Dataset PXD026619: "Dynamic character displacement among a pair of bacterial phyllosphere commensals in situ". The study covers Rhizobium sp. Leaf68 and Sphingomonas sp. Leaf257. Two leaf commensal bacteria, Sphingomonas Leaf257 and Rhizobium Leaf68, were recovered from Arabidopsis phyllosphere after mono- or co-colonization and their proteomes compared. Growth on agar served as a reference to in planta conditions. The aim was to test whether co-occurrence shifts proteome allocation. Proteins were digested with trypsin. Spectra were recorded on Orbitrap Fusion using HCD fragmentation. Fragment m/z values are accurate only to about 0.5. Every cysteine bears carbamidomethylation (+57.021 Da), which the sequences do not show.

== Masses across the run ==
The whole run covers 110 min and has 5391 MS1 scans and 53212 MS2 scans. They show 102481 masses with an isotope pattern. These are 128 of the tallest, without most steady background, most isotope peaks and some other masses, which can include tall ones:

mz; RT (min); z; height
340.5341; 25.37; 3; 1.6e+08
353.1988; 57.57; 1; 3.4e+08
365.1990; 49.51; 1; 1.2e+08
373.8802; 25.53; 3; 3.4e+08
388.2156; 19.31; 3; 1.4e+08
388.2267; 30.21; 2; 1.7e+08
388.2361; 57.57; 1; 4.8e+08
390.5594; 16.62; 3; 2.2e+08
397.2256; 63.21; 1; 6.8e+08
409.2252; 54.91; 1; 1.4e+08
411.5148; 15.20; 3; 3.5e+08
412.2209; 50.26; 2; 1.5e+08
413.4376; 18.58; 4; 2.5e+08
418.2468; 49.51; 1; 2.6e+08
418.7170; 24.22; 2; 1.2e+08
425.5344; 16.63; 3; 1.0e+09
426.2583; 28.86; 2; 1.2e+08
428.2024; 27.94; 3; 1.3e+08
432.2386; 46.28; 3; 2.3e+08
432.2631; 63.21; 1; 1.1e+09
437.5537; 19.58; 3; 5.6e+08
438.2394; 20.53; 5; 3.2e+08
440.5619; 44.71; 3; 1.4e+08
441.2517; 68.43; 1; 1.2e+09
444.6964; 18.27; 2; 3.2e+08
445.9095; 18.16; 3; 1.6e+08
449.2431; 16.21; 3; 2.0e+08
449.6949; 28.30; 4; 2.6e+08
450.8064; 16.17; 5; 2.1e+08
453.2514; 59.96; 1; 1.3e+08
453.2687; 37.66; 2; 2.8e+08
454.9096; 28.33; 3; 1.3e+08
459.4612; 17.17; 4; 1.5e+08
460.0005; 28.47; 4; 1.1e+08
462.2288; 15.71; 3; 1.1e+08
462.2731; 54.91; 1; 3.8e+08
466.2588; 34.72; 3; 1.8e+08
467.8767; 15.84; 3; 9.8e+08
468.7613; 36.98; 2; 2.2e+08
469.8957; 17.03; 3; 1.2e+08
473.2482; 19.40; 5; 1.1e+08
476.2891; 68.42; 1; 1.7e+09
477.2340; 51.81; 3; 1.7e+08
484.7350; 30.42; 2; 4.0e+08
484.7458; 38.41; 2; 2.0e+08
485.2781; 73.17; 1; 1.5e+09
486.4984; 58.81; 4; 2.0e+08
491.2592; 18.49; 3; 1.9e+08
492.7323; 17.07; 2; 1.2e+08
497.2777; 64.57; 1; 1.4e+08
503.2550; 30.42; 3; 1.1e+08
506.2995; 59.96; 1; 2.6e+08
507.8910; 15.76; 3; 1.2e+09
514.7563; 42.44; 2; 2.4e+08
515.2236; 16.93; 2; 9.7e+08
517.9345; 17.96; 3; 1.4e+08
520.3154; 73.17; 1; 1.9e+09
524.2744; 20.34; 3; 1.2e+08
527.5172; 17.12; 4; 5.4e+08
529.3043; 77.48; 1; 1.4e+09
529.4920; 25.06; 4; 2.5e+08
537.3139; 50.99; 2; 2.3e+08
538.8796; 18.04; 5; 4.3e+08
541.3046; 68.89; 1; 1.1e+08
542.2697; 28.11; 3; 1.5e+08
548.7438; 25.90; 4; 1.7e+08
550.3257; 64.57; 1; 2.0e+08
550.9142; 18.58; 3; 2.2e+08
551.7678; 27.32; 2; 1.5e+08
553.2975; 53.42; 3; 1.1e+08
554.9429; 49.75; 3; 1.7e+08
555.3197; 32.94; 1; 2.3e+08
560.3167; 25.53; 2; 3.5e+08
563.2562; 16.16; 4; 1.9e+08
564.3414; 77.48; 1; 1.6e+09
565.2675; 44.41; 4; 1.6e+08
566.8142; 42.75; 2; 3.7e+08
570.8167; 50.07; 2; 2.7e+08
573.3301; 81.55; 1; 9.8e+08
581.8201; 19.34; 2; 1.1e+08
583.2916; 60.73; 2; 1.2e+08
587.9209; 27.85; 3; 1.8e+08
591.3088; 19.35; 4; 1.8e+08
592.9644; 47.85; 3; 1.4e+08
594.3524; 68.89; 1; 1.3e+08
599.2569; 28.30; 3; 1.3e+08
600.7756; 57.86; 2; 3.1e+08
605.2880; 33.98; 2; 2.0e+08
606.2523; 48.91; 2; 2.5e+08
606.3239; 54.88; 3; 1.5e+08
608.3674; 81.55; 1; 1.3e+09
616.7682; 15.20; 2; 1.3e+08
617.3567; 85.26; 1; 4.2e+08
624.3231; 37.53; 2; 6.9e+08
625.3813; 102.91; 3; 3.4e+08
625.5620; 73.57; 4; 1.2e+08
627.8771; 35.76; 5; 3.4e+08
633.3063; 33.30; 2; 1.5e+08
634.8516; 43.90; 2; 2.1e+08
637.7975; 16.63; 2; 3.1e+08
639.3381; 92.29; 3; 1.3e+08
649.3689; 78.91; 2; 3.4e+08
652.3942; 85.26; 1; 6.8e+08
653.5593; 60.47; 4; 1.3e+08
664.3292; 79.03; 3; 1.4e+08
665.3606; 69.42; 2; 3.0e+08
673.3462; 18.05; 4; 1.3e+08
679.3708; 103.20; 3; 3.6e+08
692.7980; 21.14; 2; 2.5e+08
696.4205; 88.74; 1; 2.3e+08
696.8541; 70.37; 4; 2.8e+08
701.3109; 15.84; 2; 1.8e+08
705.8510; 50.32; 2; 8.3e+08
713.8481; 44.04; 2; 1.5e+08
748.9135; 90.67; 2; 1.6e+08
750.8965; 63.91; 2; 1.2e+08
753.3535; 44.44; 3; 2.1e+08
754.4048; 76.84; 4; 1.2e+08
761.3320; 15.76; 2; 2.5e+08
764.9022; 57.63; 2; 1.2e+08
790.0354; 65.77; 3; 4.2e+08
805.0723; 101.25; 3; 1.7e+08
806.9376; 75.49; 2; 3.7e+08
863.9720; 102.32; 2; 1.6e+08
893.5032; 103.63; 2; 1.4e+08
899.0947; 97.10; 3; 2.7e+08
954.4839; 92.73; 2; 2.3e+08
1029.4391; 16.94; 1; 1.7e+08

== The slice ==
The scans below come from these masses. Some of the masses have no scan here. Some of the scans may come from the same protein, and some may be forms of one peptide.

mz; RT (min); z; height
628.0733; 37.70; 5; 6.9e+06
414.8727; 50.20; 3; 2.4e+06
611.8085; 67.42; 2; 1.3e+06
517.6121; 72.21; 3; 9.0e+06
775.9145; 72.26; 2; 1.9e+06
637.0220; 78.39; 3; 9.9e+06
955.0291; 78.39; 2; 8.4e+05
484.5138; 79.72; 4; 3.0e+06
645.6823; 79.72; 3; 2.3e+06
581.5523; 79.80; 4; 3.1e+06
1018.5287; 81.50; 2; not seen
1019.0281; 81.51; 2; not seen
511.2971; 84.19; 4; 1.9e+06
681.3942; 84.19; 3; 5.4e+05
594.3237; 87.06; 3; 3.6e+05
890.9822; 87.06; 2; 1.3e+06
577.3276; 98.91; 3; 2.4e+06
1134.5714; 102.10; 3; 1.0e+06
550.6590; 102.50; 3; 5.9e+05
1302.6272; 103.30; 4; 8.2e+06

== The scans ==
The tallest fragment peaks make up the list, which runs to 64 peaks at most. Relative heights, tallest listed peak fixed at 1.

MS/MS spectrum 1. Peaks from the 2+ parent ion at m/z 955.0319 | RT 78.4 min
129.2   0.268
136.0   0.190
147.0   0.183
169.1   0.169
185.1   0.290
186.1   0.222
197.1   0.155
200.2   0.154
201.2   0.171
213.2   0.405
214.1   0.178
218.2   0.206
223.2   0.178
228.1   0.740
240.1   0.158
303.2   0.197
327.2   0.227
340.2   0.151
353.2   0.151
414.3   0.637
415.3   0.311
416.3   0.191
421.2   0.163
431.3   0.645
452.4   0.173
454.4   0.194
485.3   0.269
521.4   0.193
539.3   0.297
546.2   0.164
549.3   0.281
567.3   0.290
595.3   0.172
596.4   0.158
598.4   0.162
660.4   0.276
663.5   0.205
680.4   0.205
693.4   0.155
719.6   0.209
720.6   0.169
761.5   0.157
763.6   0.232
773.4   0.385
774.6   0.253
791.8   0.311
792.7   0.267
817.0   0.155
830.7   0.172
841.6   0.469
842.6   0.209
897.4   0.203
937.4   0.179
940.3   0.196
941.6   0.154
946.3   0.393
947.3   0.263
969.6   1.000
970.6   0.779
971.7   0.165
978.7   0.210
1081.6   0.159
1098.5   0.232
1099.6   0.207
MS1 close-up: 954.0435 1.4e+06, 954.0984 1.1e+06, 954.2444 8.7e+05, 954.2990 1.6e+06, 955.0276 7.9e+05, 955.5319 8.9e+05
Fragment annotation: y1 +K = 147.0, y2 +R = 303.2, y3 +Q = 431.3, y4 +D = 546.2, y5 +N = 660.4, y6 +L = 773.4, y8 +PV = 969.6, y8(2+) = 485.3, y9 +E = 1098.5, y11(2+) +LN = 663.5, y13(2+) +SL = 763.6, y14(2+) +G = 791.8, y15(2+) +V = 841.6, b2 +LN = 228.1, b3 +V = 327.2, y1-18 = 129.2, y3-17 = 414.3, y9-17 = 1081.6, b6-17 = 567.3, b7-17 = 680.4, a2 = 200.2, precursor-18(2+) = 946.3, y8+i = 970.6
Matches:
- LNVGSLLNEPVLNDQRK (confident, 99%)
Protein: Alkyl hydroperoxide reductase AhpD (ahpD, A0ABU5LKQ0, Sphingomonas sanguinis)

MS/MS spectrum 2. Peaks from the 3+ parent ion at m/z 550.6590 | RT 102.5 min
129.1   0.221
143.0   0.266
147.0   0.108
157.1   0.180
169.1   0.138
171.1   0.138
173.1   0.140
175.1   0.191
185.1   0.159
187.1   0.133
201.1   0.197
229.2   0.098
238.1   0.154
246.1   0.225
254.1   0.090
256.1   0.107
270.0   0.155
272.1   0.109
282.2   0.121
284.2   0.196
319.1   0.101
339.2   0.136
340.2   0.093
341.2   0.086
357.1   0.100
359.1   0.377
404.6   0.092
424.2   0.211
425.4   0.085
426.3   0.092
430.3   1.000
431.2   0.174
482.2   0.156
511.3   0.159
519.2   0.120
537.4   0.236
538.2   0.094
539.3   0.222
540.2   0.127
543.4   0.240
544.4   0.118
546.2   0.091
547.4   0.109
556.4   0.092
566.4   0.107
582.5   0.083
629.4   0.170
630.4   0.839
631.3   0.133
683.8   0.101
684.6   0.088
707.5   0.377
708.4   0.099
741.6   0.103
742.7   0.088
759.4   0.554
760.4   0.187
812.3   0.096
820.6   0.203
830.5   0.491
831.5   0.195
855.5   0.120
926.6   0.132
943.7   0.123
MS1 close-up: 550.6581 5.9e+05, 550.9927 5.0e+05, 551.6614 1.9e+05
Fragment annotation: y1 +R = 175.1, y2 +A = 246.1, y3 +I = 359.1, y4 +A = 430.3, y5 +L = 543.4, y6 +S = 630.4, y7 +E = 759.4, y8 +A = 830.5, y9 +I = 943.7, y11(2+) +PA = 556.4, y14(2+) +PSA = 683.8, b2 +LG = 171.1, b3 +L = 284.2, b6 +PSA = 539.3, b8 +PA = 707.5, b9 +I = 820.6, y1-18 = 157.1, y2-17 = 229.2, y4+i = 431.2, y6+i = 631.3, b8+i = 708.4, y7+i = 760.4, y8+i = 831.5
Matches:
- LGLPSAPAIAESLAIAR (confident, 99%)
Protein: Dihydroorotase (NS258_17215, A0A147J4C1, Sphingomonas sanguinis)

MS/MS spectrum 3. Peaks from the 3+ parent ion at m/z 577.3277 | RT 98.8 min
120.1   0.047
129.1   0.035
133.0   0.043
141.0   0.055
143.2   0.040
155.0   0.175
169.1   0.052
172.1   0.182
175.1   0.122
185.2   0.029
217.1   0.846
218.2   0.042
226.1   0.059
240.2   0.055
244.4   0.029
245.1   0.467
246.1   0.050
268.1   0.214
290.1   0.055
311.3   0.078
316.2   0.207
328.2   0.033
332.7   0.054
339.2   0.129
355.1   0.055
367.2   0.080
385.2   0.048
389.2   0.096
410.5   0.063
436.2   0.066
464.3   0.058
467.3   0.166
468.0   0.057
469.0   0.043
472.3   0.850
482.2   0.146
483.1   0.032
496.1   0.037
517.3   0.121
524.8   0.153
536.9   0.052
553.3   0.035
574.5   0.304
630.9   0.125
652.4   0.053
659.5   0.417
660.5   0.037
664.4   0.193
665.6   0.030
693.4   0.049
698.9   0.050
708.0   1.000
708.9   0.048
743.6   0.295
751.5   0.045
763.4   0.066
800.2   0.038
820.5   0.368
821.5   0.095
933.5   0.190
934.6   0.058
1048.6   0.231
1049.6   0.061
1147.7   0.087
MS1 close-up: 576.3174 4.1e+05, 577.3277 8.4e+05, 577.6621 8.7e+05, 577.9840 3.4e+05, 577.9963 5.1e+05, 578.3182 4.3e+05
Fragment annotation: y1 +R = 175.1, y2 +D = 290.1, y3 +V = 389.2, y4 +K = 517.3, y5 +F = 664.4, y5(2+) = 332.7, y6 +V = 763.4, y7 +G = 820.5, y8 +L = 933.5, y8(2+) = 467.3, y9 +D = 1048.6, y10 +V = 1147.7, y10(2+) = 574.5, y11(2+) +I = 630.9, y12(2+) +G = 659.5, y13(2+) +P = 708.0, y13(3+) = 472.3, y14(2+) +A = 743.6, b2 +ML = 245.1, b3 +A = 316.2, y13-18(2+) = 698.9, a2 = 217.1, a4 = 385.2, y9(2+) or b11-18(2+) = 524.8, immonium F = 120.1, y7+i = 821.5, y8+i = 934.6, y9+i = 1049.6
Matches:
- MLAPGIVDLGVFKVDR (confident, 99%)
Protein: Dihydroorotase (NS258_17215, A0A147J4C1, Sphingomonas sanguinis)

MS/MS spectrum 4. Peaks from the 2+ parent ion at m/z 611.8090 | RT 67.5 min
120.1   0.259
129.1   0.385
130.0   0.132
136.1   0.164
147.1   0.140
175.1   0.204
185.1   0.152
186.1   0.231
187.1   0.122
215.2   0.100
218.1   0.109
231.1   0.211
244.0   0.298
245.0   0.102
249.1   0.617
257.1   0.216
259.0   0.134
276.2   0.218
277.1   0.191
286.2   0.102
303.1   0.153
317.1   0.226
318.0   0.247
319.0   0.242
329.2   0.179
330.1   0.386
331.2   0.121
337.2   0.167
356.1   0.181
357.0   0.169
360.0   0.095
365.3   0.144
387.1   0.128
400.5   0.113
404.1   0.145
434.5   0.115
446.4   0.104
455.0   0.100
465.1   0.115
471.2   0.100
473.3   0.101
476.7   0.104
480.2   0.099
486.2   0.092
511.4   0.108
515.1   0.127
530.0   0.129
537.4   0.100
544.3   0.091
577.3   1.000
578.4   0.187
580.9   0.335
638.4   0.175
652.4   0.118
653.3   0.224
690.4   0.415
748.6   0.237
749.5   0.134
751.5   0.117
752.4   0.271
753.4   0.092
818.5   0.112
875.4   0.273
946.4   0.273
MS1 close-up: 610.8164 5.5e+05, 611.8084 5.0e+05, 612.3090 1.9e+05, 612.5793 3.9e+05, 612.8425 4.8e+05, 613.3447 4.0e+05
Fragment annotation: y1 +K = 147.1, y2 +A = 218.1, y3 +F = 365.3, y4 +D = 480.2, y5 +P = 577.3, y6 +L = 690.4, y7 +Q = 818.5, y8 +G = 875.4, y9 +A = 946.4, b2 +EF = 277.1, y1-18 = 129.1, b3-18 = 330.1, b4-18 = 387.1, b5-18 = 515.1, a2 = 249.1, immonium F = 120.1, y5+i = 578.4
Matches:
- EFAGQLPDFAK (confident, 99%)
Protein: Alkyl hydroperoxide reductase AhpD (ahpD, A0ABU5LKQ0, Sphingomonas sanguinis)

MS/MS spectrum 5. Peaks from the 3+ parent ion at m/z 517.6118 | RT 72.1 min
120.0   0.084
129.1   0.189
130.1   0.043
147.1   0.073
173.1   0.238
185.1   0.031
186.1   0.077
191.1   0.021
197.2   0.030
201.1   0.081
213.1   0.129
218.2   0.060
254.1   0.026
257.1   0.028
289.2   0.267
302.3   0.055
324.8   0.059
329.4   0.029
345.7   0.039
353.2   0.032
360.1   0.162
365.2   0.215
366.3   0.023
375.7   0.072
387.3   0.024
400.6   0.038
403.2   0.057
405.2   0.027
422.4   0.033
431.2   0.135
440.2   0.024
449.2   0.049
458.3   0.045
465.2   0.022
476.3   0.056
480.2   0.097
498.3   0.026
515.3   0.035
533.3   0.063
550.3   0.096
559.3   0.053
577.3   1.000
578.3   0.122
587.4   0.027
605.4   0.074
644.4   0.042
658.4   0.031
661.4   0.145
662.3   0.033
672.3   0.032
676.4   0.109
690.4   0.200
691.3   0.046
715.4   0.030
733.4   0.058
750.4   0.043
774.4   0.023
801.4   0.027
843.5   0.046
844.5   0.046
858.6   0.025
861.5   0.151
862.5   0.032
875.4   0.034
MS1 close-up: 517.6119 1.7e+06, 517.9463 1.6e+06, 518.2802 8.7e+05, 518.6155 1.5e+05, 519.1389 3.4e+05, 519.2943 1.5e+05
Against scan 4, the neutral mass is about 328.21 Da heavier. Shared peaks include scan 4's y1, y2, y3, y4, y5, y6 and y8. Moved by the same mass: that scan's b2 to 605.4 (b5 here).
Fragment annotation: y1 +K = 147.1, y2 +A = 218.2, y3 +F = 365.2, y4 +D = 480.2, y5 +P = 577.3, y5(2+) = 289.2, y6 +L = 690.4, y8 +GQ = 875.4, b2 +SL = 201.1, b4 +KE = 458.3, b5 +F = 605.4, b6 +A = 676.4, b7 +G = 733.4, b8 +Q = 861.5, b8(2+) = 431.2, y1-18 = 129.1, y5-18 = 559.3, b5-18 = 587.4, b7-18 = 715.4, b8-18 = 843.5, a2 = 173.1, immonium F = 120.0, y3+i = 366.3, y5+i = 578.3, y6+i = 691.3, b8+i = 862.5
Matches:
- SLKEFAGQLPDFAK (confident, 99%)
Protein: Alkyl hydroperoxide reductase AhpD (ahpD, A0ABU5LKQ0, Sphingomonas sanguinis)

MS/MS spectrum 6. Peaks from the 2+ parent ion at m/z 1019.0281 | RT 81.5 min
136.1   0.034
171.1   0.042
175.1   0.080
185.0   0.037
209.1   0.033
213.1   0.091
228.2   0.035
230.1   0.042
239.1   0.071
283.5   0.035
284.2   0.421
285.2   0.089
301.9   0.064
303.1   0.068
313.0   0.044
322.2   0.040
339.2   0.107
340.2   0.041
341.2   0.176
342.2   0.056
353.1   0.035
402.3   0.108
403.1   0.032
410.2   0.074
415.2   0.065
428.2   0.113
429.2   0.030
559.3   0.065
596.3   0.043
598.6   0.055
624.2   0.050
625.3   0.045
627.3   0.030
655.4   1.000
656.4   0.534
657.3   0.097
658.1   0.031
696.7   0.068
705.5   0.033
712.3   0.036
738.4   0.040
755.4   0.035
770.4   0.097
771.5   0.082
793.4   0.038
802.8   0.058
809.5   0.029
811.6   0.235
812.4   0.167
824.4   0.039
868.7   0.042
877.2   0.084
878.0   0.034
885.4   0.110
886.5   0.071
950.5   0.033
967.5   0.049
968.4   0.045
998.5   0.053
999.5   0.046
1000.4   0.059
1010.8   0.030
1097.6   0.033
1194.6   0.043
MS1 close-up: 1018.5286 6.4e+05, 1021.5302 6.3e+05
Fragment annotation: y1 +R = 175.1, y2 +Q = 303.1, y3 +V = 402.3, y6 +PGV = 655.4, y7 +D = 770.4, y8 +D = 885.4, y9 +L = 998.5, y10 +V = 1097.6, y11 +P = 1194.6, y13(2+) +QS = 705.5, y15(2+) +PD = 811.6, y16(2+) +M = 877.2, b2 +IG = 171.1, b3 +L = 284.2, b4 +M = 415.2, b6 +PD = 627.3, b7 +Q = 755.4, b7-17 = 738.4, b8-18 = 824.4, y3+i = 403.1, y6+i = 656.4, y8+i = 886.5
Matches:
- IGLMPDQSPVLDDPGVVQR isolated at M+1 (confident, 99%)
Protein: Dihydroorotase (NS258_17215, A0A147J4C1, Sphingomonas sanguinis)

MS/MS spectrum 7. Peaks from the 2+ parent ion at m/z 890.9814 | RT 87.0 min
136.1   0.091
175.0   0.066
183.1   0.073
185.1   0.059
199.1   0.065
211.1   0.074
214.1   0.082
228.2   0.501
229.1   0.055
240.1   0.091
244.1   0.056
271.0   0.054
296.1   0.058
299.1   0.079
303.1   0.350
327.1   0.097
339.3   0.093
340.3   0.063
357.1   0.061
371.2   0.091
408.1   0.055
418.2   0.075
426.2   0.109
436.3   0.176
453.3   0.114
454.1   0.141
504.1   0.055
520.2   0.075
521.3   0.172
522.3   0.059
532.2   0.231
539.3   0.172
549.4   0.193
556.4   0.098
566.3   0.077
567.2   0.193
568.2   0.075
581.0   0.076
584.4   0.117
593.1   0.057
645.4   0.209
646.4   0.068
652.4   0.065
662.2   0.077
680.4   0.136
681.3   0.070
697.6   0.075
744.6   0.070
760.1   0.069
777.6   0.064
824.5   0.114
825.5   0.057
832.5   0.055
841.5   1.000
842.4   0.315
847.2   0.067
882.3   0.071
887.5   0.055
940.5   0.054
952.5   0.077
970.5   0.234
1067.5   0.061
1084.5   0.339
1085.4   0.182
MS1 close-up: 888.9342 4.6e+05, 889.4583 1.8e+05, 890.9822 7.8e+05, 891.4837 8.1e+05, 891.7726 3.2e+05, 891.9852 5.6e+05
Relative to scan 1, this peptide measures about 128.10 Da lighter. Recurring here: scan 1's b2 and b3. Shifted by that mass: that scan's y2 to 175.0 (y1 here), y3 to 303.1 (y2 here), y4 to 418.2 (y3 here), y5 to 532.2 (y4 here), y6 to 645.4 (y5 here).
Fragment annotation: y1 +R = 175.0, y2 +Q = 303.1, y3 +D = 418.2, y4 +N = 532.2, y5 +L = 645.4, y7 +PV = 841.5, y8 +E = 970.5, y9 +N = 1084.5, y14(2+) = 777.6, b2 +LN = 228.2, b3 +V = 327.1, b6 +GSL = 584.4, b7 +L = 697.6, b9 +NE = 940.5, y7-17 = 824.5, y8-18 = 952.5, y9-17 = 1067.5, b2-17 = 211.1, b5-18 = 453.3, b5-17 = 454.1, b6-18 = 566.3, b6-17 = 567.2, b7-17 = 680.4, a6 = 556.4, b6-17+i = 568.2, y5+i = 646.4, b7-17+i = 681.3, y7-17+i = 825.5, y7+i = 842.4, y9+i = 1085.4
Matches:
- LNVGSLLNEPVLNDQR (confident, 99%)
Protein: Alkyl hydroperoxide reductase AhpD (ahpD, A0ABU5LKQ0, Sphingomonas sanguinis)

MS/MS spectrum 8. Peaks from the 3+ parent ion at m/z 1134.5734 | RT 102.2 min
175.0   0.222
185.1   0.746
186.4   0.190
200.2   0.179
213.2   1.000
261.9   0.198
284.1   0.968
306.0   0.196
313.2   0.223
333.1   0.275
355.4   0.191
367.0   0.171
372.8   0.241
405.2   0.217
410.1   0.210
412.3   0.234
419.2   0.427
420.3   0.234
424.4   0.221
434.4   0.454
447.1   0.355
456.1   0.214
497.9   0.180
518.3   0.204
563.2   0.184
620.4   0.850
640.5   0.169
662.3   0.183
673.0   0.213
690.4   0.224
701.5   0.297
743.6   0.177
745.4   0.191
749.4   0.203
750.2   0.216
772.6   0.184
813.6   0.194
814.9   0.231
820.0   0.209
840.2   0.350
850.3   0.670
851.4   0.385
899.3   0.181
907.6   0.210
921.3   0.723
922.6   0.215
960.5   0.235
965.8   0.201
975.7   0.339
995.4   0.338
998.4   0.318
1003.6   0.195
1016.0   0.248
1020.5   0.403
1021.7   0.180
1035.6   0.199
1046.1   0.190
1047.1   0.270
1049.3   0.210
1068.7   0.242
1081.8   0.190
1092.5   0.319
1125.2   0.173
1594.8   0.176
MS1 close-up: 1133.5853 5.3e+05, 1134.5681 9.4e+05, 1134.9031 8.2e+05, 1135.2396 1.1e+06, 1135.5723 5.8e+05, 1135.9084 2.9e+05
Fragment annotation: y1 +R = 175.0, y2 +S = 261.9, y3 +A = 333.1, y4 +T = 434.4, y5 +E = 563.2, y6 +G = 620.4, y7 +E = 749.4, y8 +T = 850.3, y9 +A = 921.3, y10 +V = 1020.5, y23(3+) = 743.6, y33(2+) = 1594.8, b2 +VL = 213.2, b3 +A = 284.1, b4 +Y = 447.1, b5 +A = 518.3, b7 +GD = 690.4, a2 = 185.1, a4 = 419.2, a7 = 662.3, y8+i = 851.4
Matches:
- VLAYAGDLGLTVISHAEDGGLAADAVATEGETASR isolated at M+1 (fairly confident, 90%)
Protein: Dihydroorotase (NS258_17215, A0A147J4C1, Sphingomonas sanguinis)

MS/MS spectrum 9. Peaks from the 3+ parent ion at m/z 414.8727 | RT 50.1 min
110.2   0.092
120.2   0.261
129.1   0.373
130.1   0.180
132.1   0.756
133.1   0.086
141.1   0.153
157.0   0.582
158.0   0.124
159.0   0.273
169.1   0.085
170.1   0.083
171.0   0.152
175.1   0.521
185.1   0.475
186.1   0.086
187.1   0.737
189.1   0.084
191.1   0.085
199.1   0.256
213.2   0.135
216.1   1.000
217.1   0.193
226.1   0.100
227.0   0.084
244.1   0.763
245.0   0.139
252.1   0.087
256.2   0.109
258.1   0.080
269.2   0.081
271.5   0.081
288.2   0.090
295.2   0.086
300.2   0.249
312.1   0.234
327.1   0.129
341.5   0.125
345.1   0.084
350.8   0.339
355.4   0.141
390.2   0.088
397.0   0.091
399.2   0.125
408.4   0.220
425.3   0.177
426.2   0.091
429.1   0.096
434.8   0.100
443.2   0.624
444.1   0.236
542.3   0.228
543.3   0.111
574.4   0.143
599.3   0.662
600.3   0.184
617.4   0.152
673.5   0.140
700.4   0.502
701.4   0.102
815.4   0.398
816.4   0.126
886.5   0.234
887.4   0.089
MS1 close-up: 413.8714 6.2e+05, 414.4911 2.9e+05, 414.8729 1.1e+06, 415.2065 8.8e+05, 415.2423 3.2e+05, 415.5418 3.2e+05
Fragment annotation: y1 +R = 175.1, y2 +H = 312.1, y3 +M = 443.2, y4 +V = 542.3, y5 +G = 599.3, y5(2+) = 300.2, y6 +T = 700.4, y6(2+) = 350.8, y7 +D = 815.4, y7(2+) = 408.4, y8 +A = 886.5, b2 +GW = 244.1, y2-17 = 295.2, b2-18 = 226.1, a2 = 216.1, y1-18 or y2(2+) = 157.0, immonium H = 110.2, immonium W = 159.0, y3+i = 444.1, y5+i = 600.3, y7+i = 816.4, y8+i = 887.4
Matches:
- GWIADTGVMHR (confident, 99%)
Protein: a variant or close relative of Dihydroorotase (NS258_17215, A0A147J4C1, Sphingomonas sanguinis)

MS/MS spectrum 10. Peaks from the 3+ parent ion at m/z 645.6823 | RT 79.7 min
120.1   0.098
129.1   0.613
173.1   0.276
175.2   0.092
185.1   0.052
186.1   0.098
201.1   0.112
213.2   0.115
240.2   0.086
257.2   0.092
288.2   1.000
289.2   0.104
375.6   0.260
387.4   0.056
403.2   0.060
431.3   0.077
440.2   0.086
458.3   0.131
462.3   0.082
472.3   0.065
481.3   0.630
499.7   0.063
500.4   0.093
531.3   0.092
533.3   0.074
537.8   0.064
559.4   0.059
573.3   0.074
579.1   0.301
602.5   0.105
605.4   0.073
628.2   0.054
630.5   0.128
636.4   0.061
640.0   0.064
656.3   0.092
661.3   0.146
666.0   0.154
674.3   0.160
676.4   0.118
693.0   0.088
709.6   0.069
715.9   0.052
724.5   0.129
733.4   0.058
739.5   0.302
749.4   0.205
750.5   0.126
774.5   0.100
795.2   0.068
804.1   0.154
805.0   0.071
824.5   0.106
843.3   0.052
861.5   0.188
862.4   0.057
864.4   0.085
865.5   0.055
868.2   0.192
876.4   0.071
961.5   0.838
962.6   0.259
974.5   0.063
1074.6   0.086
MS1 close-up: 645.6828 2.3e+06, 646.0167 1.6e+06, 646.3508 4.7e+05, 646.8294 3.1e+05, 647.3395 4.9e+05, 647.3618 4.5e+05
Relative to scan 5, this peptide measures about 384.21 Da heavier. The peaks in common include scan 5's b2, b4, b5, b6, b7, b8 and b8(2+). Moved by the same mass: that scan's y1 to 531.3 (y4 here), y2 to 602.5 (y5 here), y3 to 749.4 (y6 here), y4 to 864.4 (y7 here), y5 to 961.5 (y8 here).
Fragment annotation: y1 +R = 175.2, y2 +I = 288.2, y3 +D = 403.2, y4 +K = 531.3, y5 +A = 602.5, y6 +F = 749.4, y7 +D = 864.4, y8 +P = 961.5, y8(2+) = 481.3, y9 +L = 1074.6, y9(2+) = 537.8, y11(2+) +GQ = 630.5, y12(2+) +A = 666.0, y13(2+) +F = 739.5, y14(2+) +E = 804.1, y15(2+) +K = 868.2, y15(3+) = 579.1, b2 +SL = 201.1, b4 +KE = 458.3, b5 +F = 605.4, b6 +A = 676.4, b7 +G = 733.4, b8 +Q = 861.5, b8(2+) = 431.3, b9 +L = 974.5, b15(2+) = 824.5, y8-18(2+) = 472.3, b4-18 = 440.2, a2 = 173.1, immonium F = 120.1, y6+i = 750.5, b8+i = 862.4, y7+i = 865.5, y8+i = 962.6
Matches:
- SLKEFAGQLPDFAKDIR (confident, 99%)
Protein: Alkyl hydroperoxide reductase AhpD (ahpD, A0ABU5LKQ0, Sphingomonas sanguinis)

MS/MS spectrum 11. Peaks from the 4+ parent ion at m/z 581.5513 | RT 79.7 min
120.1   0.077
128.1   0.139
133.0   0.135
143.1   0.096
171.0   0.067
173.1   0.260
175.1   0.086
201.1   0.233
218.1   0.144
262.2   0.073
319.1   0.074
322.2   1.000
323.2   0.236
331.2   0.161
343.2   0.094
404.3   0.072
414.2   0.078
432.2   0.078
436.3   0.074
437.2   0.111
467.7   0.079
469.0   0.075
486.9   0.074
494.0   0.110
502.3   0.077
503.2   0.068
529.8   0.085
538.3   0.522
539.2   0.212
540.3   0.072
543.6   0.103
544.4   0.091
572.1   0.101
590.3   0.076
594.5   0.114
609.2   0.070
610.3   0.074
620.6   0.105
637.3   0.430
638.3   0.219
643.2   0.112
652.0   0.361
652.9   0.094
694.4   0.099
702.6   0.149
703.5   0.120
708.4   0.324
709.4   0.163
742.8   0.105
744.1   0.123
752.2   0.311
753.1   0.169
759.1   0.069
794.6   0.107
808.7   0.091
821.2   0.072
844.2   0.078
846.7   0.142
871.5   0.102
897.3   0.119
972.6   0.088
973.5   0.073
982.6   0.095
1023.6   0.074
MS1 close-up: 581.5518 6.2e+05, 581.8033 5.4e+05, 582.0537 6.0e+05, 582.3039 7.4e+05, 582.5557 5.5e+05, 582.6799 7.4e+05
Fragment annotation: y1 +R = 175.1, y2 +F = 322.2, y3 +D = 437.2, y4 +T = 538.3, y5 +V = 637.3, y5(2+) = 319.1, y6 +A = 708.4, y9 +SDI = 1023.6, y15(2+) = 846.7, y16(2+) +T = 897.3, b2 +VT = 201.1, b11(2+) = 594.5, b14(2+) +LSD = 752.2, b15(2+) +I = 808.7, b16(2+) +A = 844.2, b3-18 = 343.2, a2 = 173.1, immonium F = 120.1, y4+i = 539.2, y5+i = 638.3, y6+i = 709.4
Matches:
- VTCGITPAHLHLSDIAVTDFR (confident, 99%)
Protein: Dihydroorotase (NS258_17215, A0A147J4C1, Sphingomonas sanguinis)

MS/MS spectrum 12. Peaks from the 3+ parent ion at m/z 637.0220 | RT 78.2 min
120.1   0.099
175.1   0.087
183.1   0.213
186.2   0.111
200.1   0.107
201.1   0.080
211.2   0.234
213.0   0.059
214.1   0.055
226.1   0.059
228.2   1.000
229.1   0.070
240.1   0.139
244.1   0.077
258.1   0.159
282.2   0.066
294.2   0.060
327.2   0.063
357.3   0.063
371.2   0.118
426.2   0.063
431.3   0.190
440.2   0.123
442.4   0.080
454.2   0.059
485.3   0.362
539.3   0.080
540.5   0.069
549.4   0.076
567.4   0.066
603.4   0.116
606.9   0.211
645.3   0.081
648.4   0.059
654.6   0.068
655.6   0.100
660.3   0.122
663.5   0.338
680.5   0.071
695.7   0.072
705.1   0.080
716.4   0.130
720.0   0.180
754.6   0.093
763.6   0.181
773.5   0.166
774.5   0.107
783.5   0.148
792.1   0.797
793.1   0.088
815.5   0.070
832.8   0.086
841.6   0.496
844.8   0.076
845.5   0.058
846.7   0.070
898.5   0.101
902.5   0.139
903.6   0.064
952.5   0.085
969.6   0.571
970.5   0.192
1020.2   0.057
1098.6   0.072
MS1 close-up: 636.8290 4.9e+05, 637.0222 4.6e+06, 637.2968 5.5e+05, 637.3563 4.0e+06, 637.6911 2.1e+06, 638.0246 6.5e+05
Same neutral mass as scan 1, in a different charge state and at about the same time. The peaks in common include that scan's y6, y8, y8(2+), y9, y11(2+), y13(2+), y14(2+) and y15(2+).
Fragment annotation: y3 +QRK = 431.3, y5 +ND = 660.3, y6 +L = 773.5, y8 +PV = 969.6, y8(2+) = 485.3, y9 +E = 1098.6, y10(2+) +N = 606.9, y11(2+) +L = 663.5, y12(2+) +L = 720.0, y13(2+) +S = 763.6, y14(2+) +G = 792.1, y15(2+) +V = 841.6, y16(2+) +N = 898.5, b2 +LN = 228.2, b3 +V = 327.2, y8-17 = 952.5, y11-18(2+) = 654.6, y13-18(2+) = 754.6, b2-17 = 211.2, b5-17 = 454.2, b6-17 = 567.4, b7-17 = 680.5, a2 = 200.1, y6+i = 774.5, y8+i = 970.5
Matches:
- LNVGSLLNEPVLNDQRK (confident, 99%)
Protein: Alkyl hydroperoxide reductase AhpD (ahpD, A0ABU5LKQ0, Sphingomonas sanguinis)

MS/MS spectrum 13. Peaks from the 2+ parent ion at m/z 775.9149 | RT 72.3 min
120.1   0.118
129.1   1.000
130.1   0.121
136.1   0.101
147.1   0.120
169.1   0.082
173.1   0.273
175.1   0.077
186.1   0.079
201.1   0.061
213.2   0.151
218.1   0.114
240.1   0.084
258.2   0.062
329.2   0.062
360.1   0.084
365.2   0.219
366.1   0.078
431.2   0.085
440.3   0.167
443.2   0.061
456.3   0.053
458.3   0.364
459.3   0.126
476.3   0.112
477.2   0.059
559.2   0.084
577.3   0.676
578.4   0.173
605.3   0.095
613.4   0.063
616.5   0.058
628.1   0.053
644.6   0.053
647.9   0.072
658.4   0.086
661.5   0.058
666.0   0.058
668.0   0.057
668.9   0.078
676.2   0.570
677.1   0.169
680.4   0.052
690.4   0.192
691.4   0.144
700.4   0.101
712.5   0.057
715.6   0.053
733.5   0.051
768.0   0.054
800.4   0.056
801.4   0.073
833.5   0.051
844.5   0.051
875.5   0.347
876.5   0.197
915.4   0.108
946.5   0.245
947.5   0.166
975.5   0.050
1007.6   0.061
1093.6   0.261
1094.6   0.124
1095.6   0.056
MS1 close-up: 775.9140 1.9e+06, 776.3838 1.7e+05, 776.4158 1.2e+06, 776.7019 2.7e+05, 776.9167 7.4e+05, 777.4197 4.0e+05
Same neutral mass as scan 5, at another charge and at about the same time. The peaks in common include scan 5's b5, b7, y1, y2, y3, y5, y6 and y8.
Fragment annotation: y1 +K = 147.1, y2 +A = 218.1, y3 +F = 365.2, y5 +PD = 577.3, y6 +L = 690.4, y8 +GQ = 875.5, y9 +A = 946.5, y10 +F = 1093.6, y12(2+) +KE = 676.2, b3 +SLK = 329.2, b4 +E = 458.3, b5 +F = 605.3, b7 +AG = 733.5, y1-18 = 129.1, y5-18 = 559.2, y7-18 = 800.4, y7-17 = 801.4, b4-18 = 440.3, b6-18 = 658.4, b8-17 = 844.5, a2 = 173.1, a8 = 833.5, immonium F = 120.1, y3+i = 366.1, b4+i = 459.3, y5+i = 578.4, y8+i = 876.5, y9+i = 947.5, y10+i = 1094.6
Matches:
- SLKEFAGQLPDFAK (confident, 99%)
Protein: Alkyl hydroperoxide reductase AhpD (ahpD, A0ABU5LKQ0, Sphingomonas sanguinis)

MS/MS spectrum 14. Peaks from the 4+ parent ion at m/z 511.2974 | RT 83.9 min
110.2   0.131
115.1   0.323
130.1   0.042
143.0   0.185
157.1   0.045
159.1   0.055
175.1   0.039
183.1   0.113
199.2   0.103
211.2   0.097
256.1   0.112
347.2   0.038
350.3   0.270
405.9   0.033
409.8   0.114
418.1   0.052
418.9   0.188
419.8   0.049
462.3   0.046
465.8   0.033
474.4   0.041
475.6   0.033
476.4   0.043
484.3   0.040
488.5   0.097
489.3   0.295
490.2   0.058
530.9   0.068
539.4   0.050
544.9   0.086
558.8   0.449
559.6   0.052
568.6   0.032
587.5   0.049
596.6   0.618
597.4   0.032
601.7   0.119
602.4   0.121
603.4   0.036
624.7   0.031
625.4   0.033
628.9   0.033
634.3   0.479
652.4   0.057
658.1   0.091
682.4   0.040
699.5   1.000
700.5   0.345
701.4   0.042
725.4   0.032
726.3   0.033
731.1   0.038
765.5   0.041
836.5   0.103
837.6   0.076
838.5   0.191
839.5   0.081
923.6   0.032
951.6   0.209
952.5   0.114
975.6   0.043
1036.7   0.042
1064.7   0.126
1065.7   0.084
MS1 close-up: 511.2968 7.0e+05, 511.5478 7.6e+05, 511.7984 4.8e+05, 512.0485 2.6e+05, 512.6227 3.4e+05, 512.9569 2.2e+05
Fragment annotation: y1 +R = 175.1, y3 +AT = 347.2, y5 +AA = 489.3, y6 +I = 602.4, y7 +P = 699.5, y7(2+) = 350.3, y8 +H = 836.5, y8(2+) = 418.9, y13(2+) = 731.1, y15(3+) +GR = 558.8, y16(3+) +I = 596.6, y17(3+) +L = 634.3, y18(3+) +A = 658.1, b2 +AA = 143.0, b3 +L = 256.1, y1-18 = 157.1, a2 = 115.1, immonium H = 110.2, immonium W = 159.1, y5+i = 490.2, y6+i = 603.4, y7+i = 700.5
Matches:
- AALIGRPDLWIHPIAAATR (confident, 99%)
Protein: Dihydroorotase (NS258_17215, A0A147J4C1, Sphingomonas sanguinis)

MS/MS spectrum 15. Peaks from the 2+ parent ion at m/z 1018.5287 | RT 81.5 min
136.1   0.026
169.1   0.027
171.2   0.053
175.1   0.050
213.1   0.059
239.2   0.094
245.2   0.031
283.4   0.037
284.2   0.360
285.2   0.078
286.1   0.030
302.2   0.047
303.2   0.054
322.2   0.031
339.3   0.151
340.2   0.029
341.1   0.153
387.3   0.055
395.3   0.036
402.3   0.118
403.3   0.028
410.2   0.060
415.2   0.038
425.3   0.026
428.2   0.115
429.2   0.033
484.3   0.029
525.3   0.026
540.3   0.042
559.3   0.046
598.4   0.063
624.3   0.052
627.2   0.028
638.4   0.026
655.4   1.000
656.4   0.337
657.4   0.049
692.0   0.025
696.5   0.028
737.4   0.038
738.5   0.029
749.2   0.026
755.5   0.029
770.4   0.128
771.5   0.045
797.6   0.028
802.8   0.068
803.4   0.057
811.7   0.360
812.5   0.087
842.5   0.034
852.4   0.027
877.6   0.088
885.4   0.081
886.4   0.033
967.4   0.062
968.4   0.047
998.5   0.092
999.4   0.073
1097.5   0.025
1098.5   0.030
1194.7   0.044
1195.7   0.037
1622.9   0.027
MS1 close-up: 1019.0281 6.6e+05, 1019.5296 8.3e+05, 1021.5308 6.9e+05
Fragment annotation: y1 +R = 175.1, y2 +Q = 303.2, y3 +V = 402.3, y6 +PGV = 655.4, y7 +D = 770.4, y8 +D = 885.4, y9 +L = 998.5, y10 +V = 1097.5, y11 +P = 1194.7, y15(2+) = 811.7, b2 +IG = 171.2, b3 +L = 284.2, b4 +M = 415.2, b6 +PD = 627.2, b7 +Q = 755.5, b8 +S = 842.5, y6-17 = 638.4, b7-18 = 737.4, a4 = 387.3, y3+i = 403.3, y6+i = 656.4, y7+i = 771.5, y8+i = 886.4, y9+i = 999.4, y11+i = 1195.7
Matches:
- IGLMPDQSPVLDDPGVVQR (confident, 99%)
Protein: Dihydroorotase (NS258_17215, A0A147J4C1, Sphingomonas sanguinis)

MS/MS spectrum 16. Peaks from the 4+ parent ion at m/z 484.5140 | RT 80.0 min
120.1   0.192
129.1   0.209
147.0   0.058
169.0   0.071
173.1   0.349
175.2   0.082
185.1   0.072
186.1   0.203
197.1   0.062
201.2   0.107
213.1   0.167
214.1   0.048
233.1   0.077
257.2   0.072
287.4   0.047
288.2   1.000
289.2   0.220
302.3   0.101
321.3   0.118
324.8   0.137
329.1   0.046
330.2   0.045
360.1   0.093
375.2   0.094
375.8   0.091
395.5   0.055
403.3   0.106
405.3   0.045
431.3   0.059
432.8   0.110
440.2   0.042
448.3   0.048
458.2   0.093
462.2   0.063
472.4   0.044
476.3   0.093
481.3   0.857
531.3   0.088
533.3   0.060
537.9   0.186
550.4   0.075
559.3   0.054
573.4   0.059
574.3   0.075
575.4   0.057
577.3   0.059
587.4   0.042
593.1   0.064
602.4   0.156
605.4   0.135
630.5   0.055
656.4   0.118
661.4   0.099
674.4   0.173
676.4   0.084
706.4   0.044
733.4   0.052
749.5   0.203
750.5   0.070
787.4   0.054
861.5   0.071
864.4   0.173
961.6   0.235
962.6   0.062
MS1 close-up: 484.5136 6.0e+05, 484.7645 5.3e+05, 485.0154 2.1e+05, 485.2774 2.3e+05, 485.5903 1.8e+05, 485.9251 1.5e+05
The same neutral mass as scan 10, at another charge and at about the same time. Shared peaks include that scan's y4, y5, y6, y7, y8, y8(2+), y9(2+) and y11(2+).
Fragment annotation: y1 +R = 175.2, y2 +I = 288.2, y3 +D = 403.3, y4 +K = 531.3, y5 +A = 602.4, y6 +F = 749.5, y6(2+) = 375.2, y7 +D = 864.4, y7(2+) = 432.8, y8 +P = 961.6, y8(2+) = 481.3, y8(3+) = 321.3, y9(2+) +L = 537.9, y11(2+) +GQ = 630.5, b2 +SL = 201.2, b4 +KE = 458.2, b5 +F = 605.4, b6 +A = 676.4, b7 +G = 733.4, b8 +Q = 861.5, b8(2+) = 431.3, b4-18 = 440.2, b5-18 = 587.4, a2 = 173.1, immonium F = 120.1, y6+i = 750.5, y8+i = 962.6
Matches:
- SLKEFAGQLPDFAKDIR (confident, 99%)
Protein: Alkyl hydroperoxide reductase AhpD (ahpD, A0ABU5LKQ0, Sphingomonas sanguinis)

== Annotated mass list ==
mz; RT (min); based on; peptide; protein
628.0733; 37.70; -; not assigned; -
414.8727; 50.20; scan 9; GWIADTGVMHR; a variant or close relative of Dihydroorotase (A0A147J4C1)
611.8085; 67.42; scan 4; EFAGQLPDFAK; ahpD
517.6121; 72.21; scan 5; SLKEFAGQLPDFAK; ahpD
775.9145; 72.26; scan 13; SLKEFAGQLPDFAK; ahpD
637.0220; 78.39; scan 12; LNVGSLLNEPVLNDQRK; ahpD
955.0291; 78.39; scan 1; LNVGSLLNEPVLNDQRK; ahpD
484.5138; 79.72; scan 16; SLKEFAGQLPDFAKDIR; ahpD
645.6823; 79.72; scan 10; SLKEFAGQLPDFAKDIR; ahpD
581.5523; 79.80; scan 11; VTCGITPAHLHLSDIAVTDFR; Dihydroorotase (A0A147J4C1)
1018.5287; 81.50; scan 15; IGLMPDQSPVLDDPGVVQR; Dihydroorotase (A0A147J4C1)
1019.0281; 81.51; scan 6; IGLMPDQSPVLDDPGVVQR isolated at M+1; Dihydroorotase (A0A147J4C1)
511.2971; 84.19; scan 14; AALIGRPDLWIHPIAAATR; Dihydroorotase (A0A147J4C1)
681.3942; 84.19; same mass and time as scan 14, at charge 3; AALIGRPDLWIHPIAAATR; Dihydroorotase (A0A147J4C1)
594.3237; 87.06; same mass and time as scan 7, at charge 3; LNVGSLLNEPVLNDQR; ahpD
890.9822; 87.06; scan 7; LNVGSLLNEPVLNDQR; ahpD
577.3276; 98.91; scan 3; MLAPGIVDLGVFKVDR; Dihydroorotase (A0A147J4C1)
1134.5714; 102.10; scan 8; VLAYAGDLGLTVISHAEDGGLAADAVATEGETASR isolated at M+1; Dihydroorotase (A0A147J4C1)
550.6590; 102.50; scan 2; LGLPSAPAIAESLAIAR; Dihydroorotase (A0A147J4C1)
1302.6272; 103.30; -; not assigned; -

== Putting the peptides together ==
- Scans 1, 4, 5, 7, 10, 12, 13 and 16: 5 peptides of Alkyl hydroperoxide reductase AhpD (ahpD, A0ABU5LKQ0, Sphingomonas sanguinis). These scans cover residues 2-35 of its 173 residues.
- Scans 2, 3, 6, 8, 9, 11, 14 and 15: 7 peptides of Dihydroorotase (NS258_17215, A0A147J4C1, Sphingomonas sanguinis) or of its close relatives.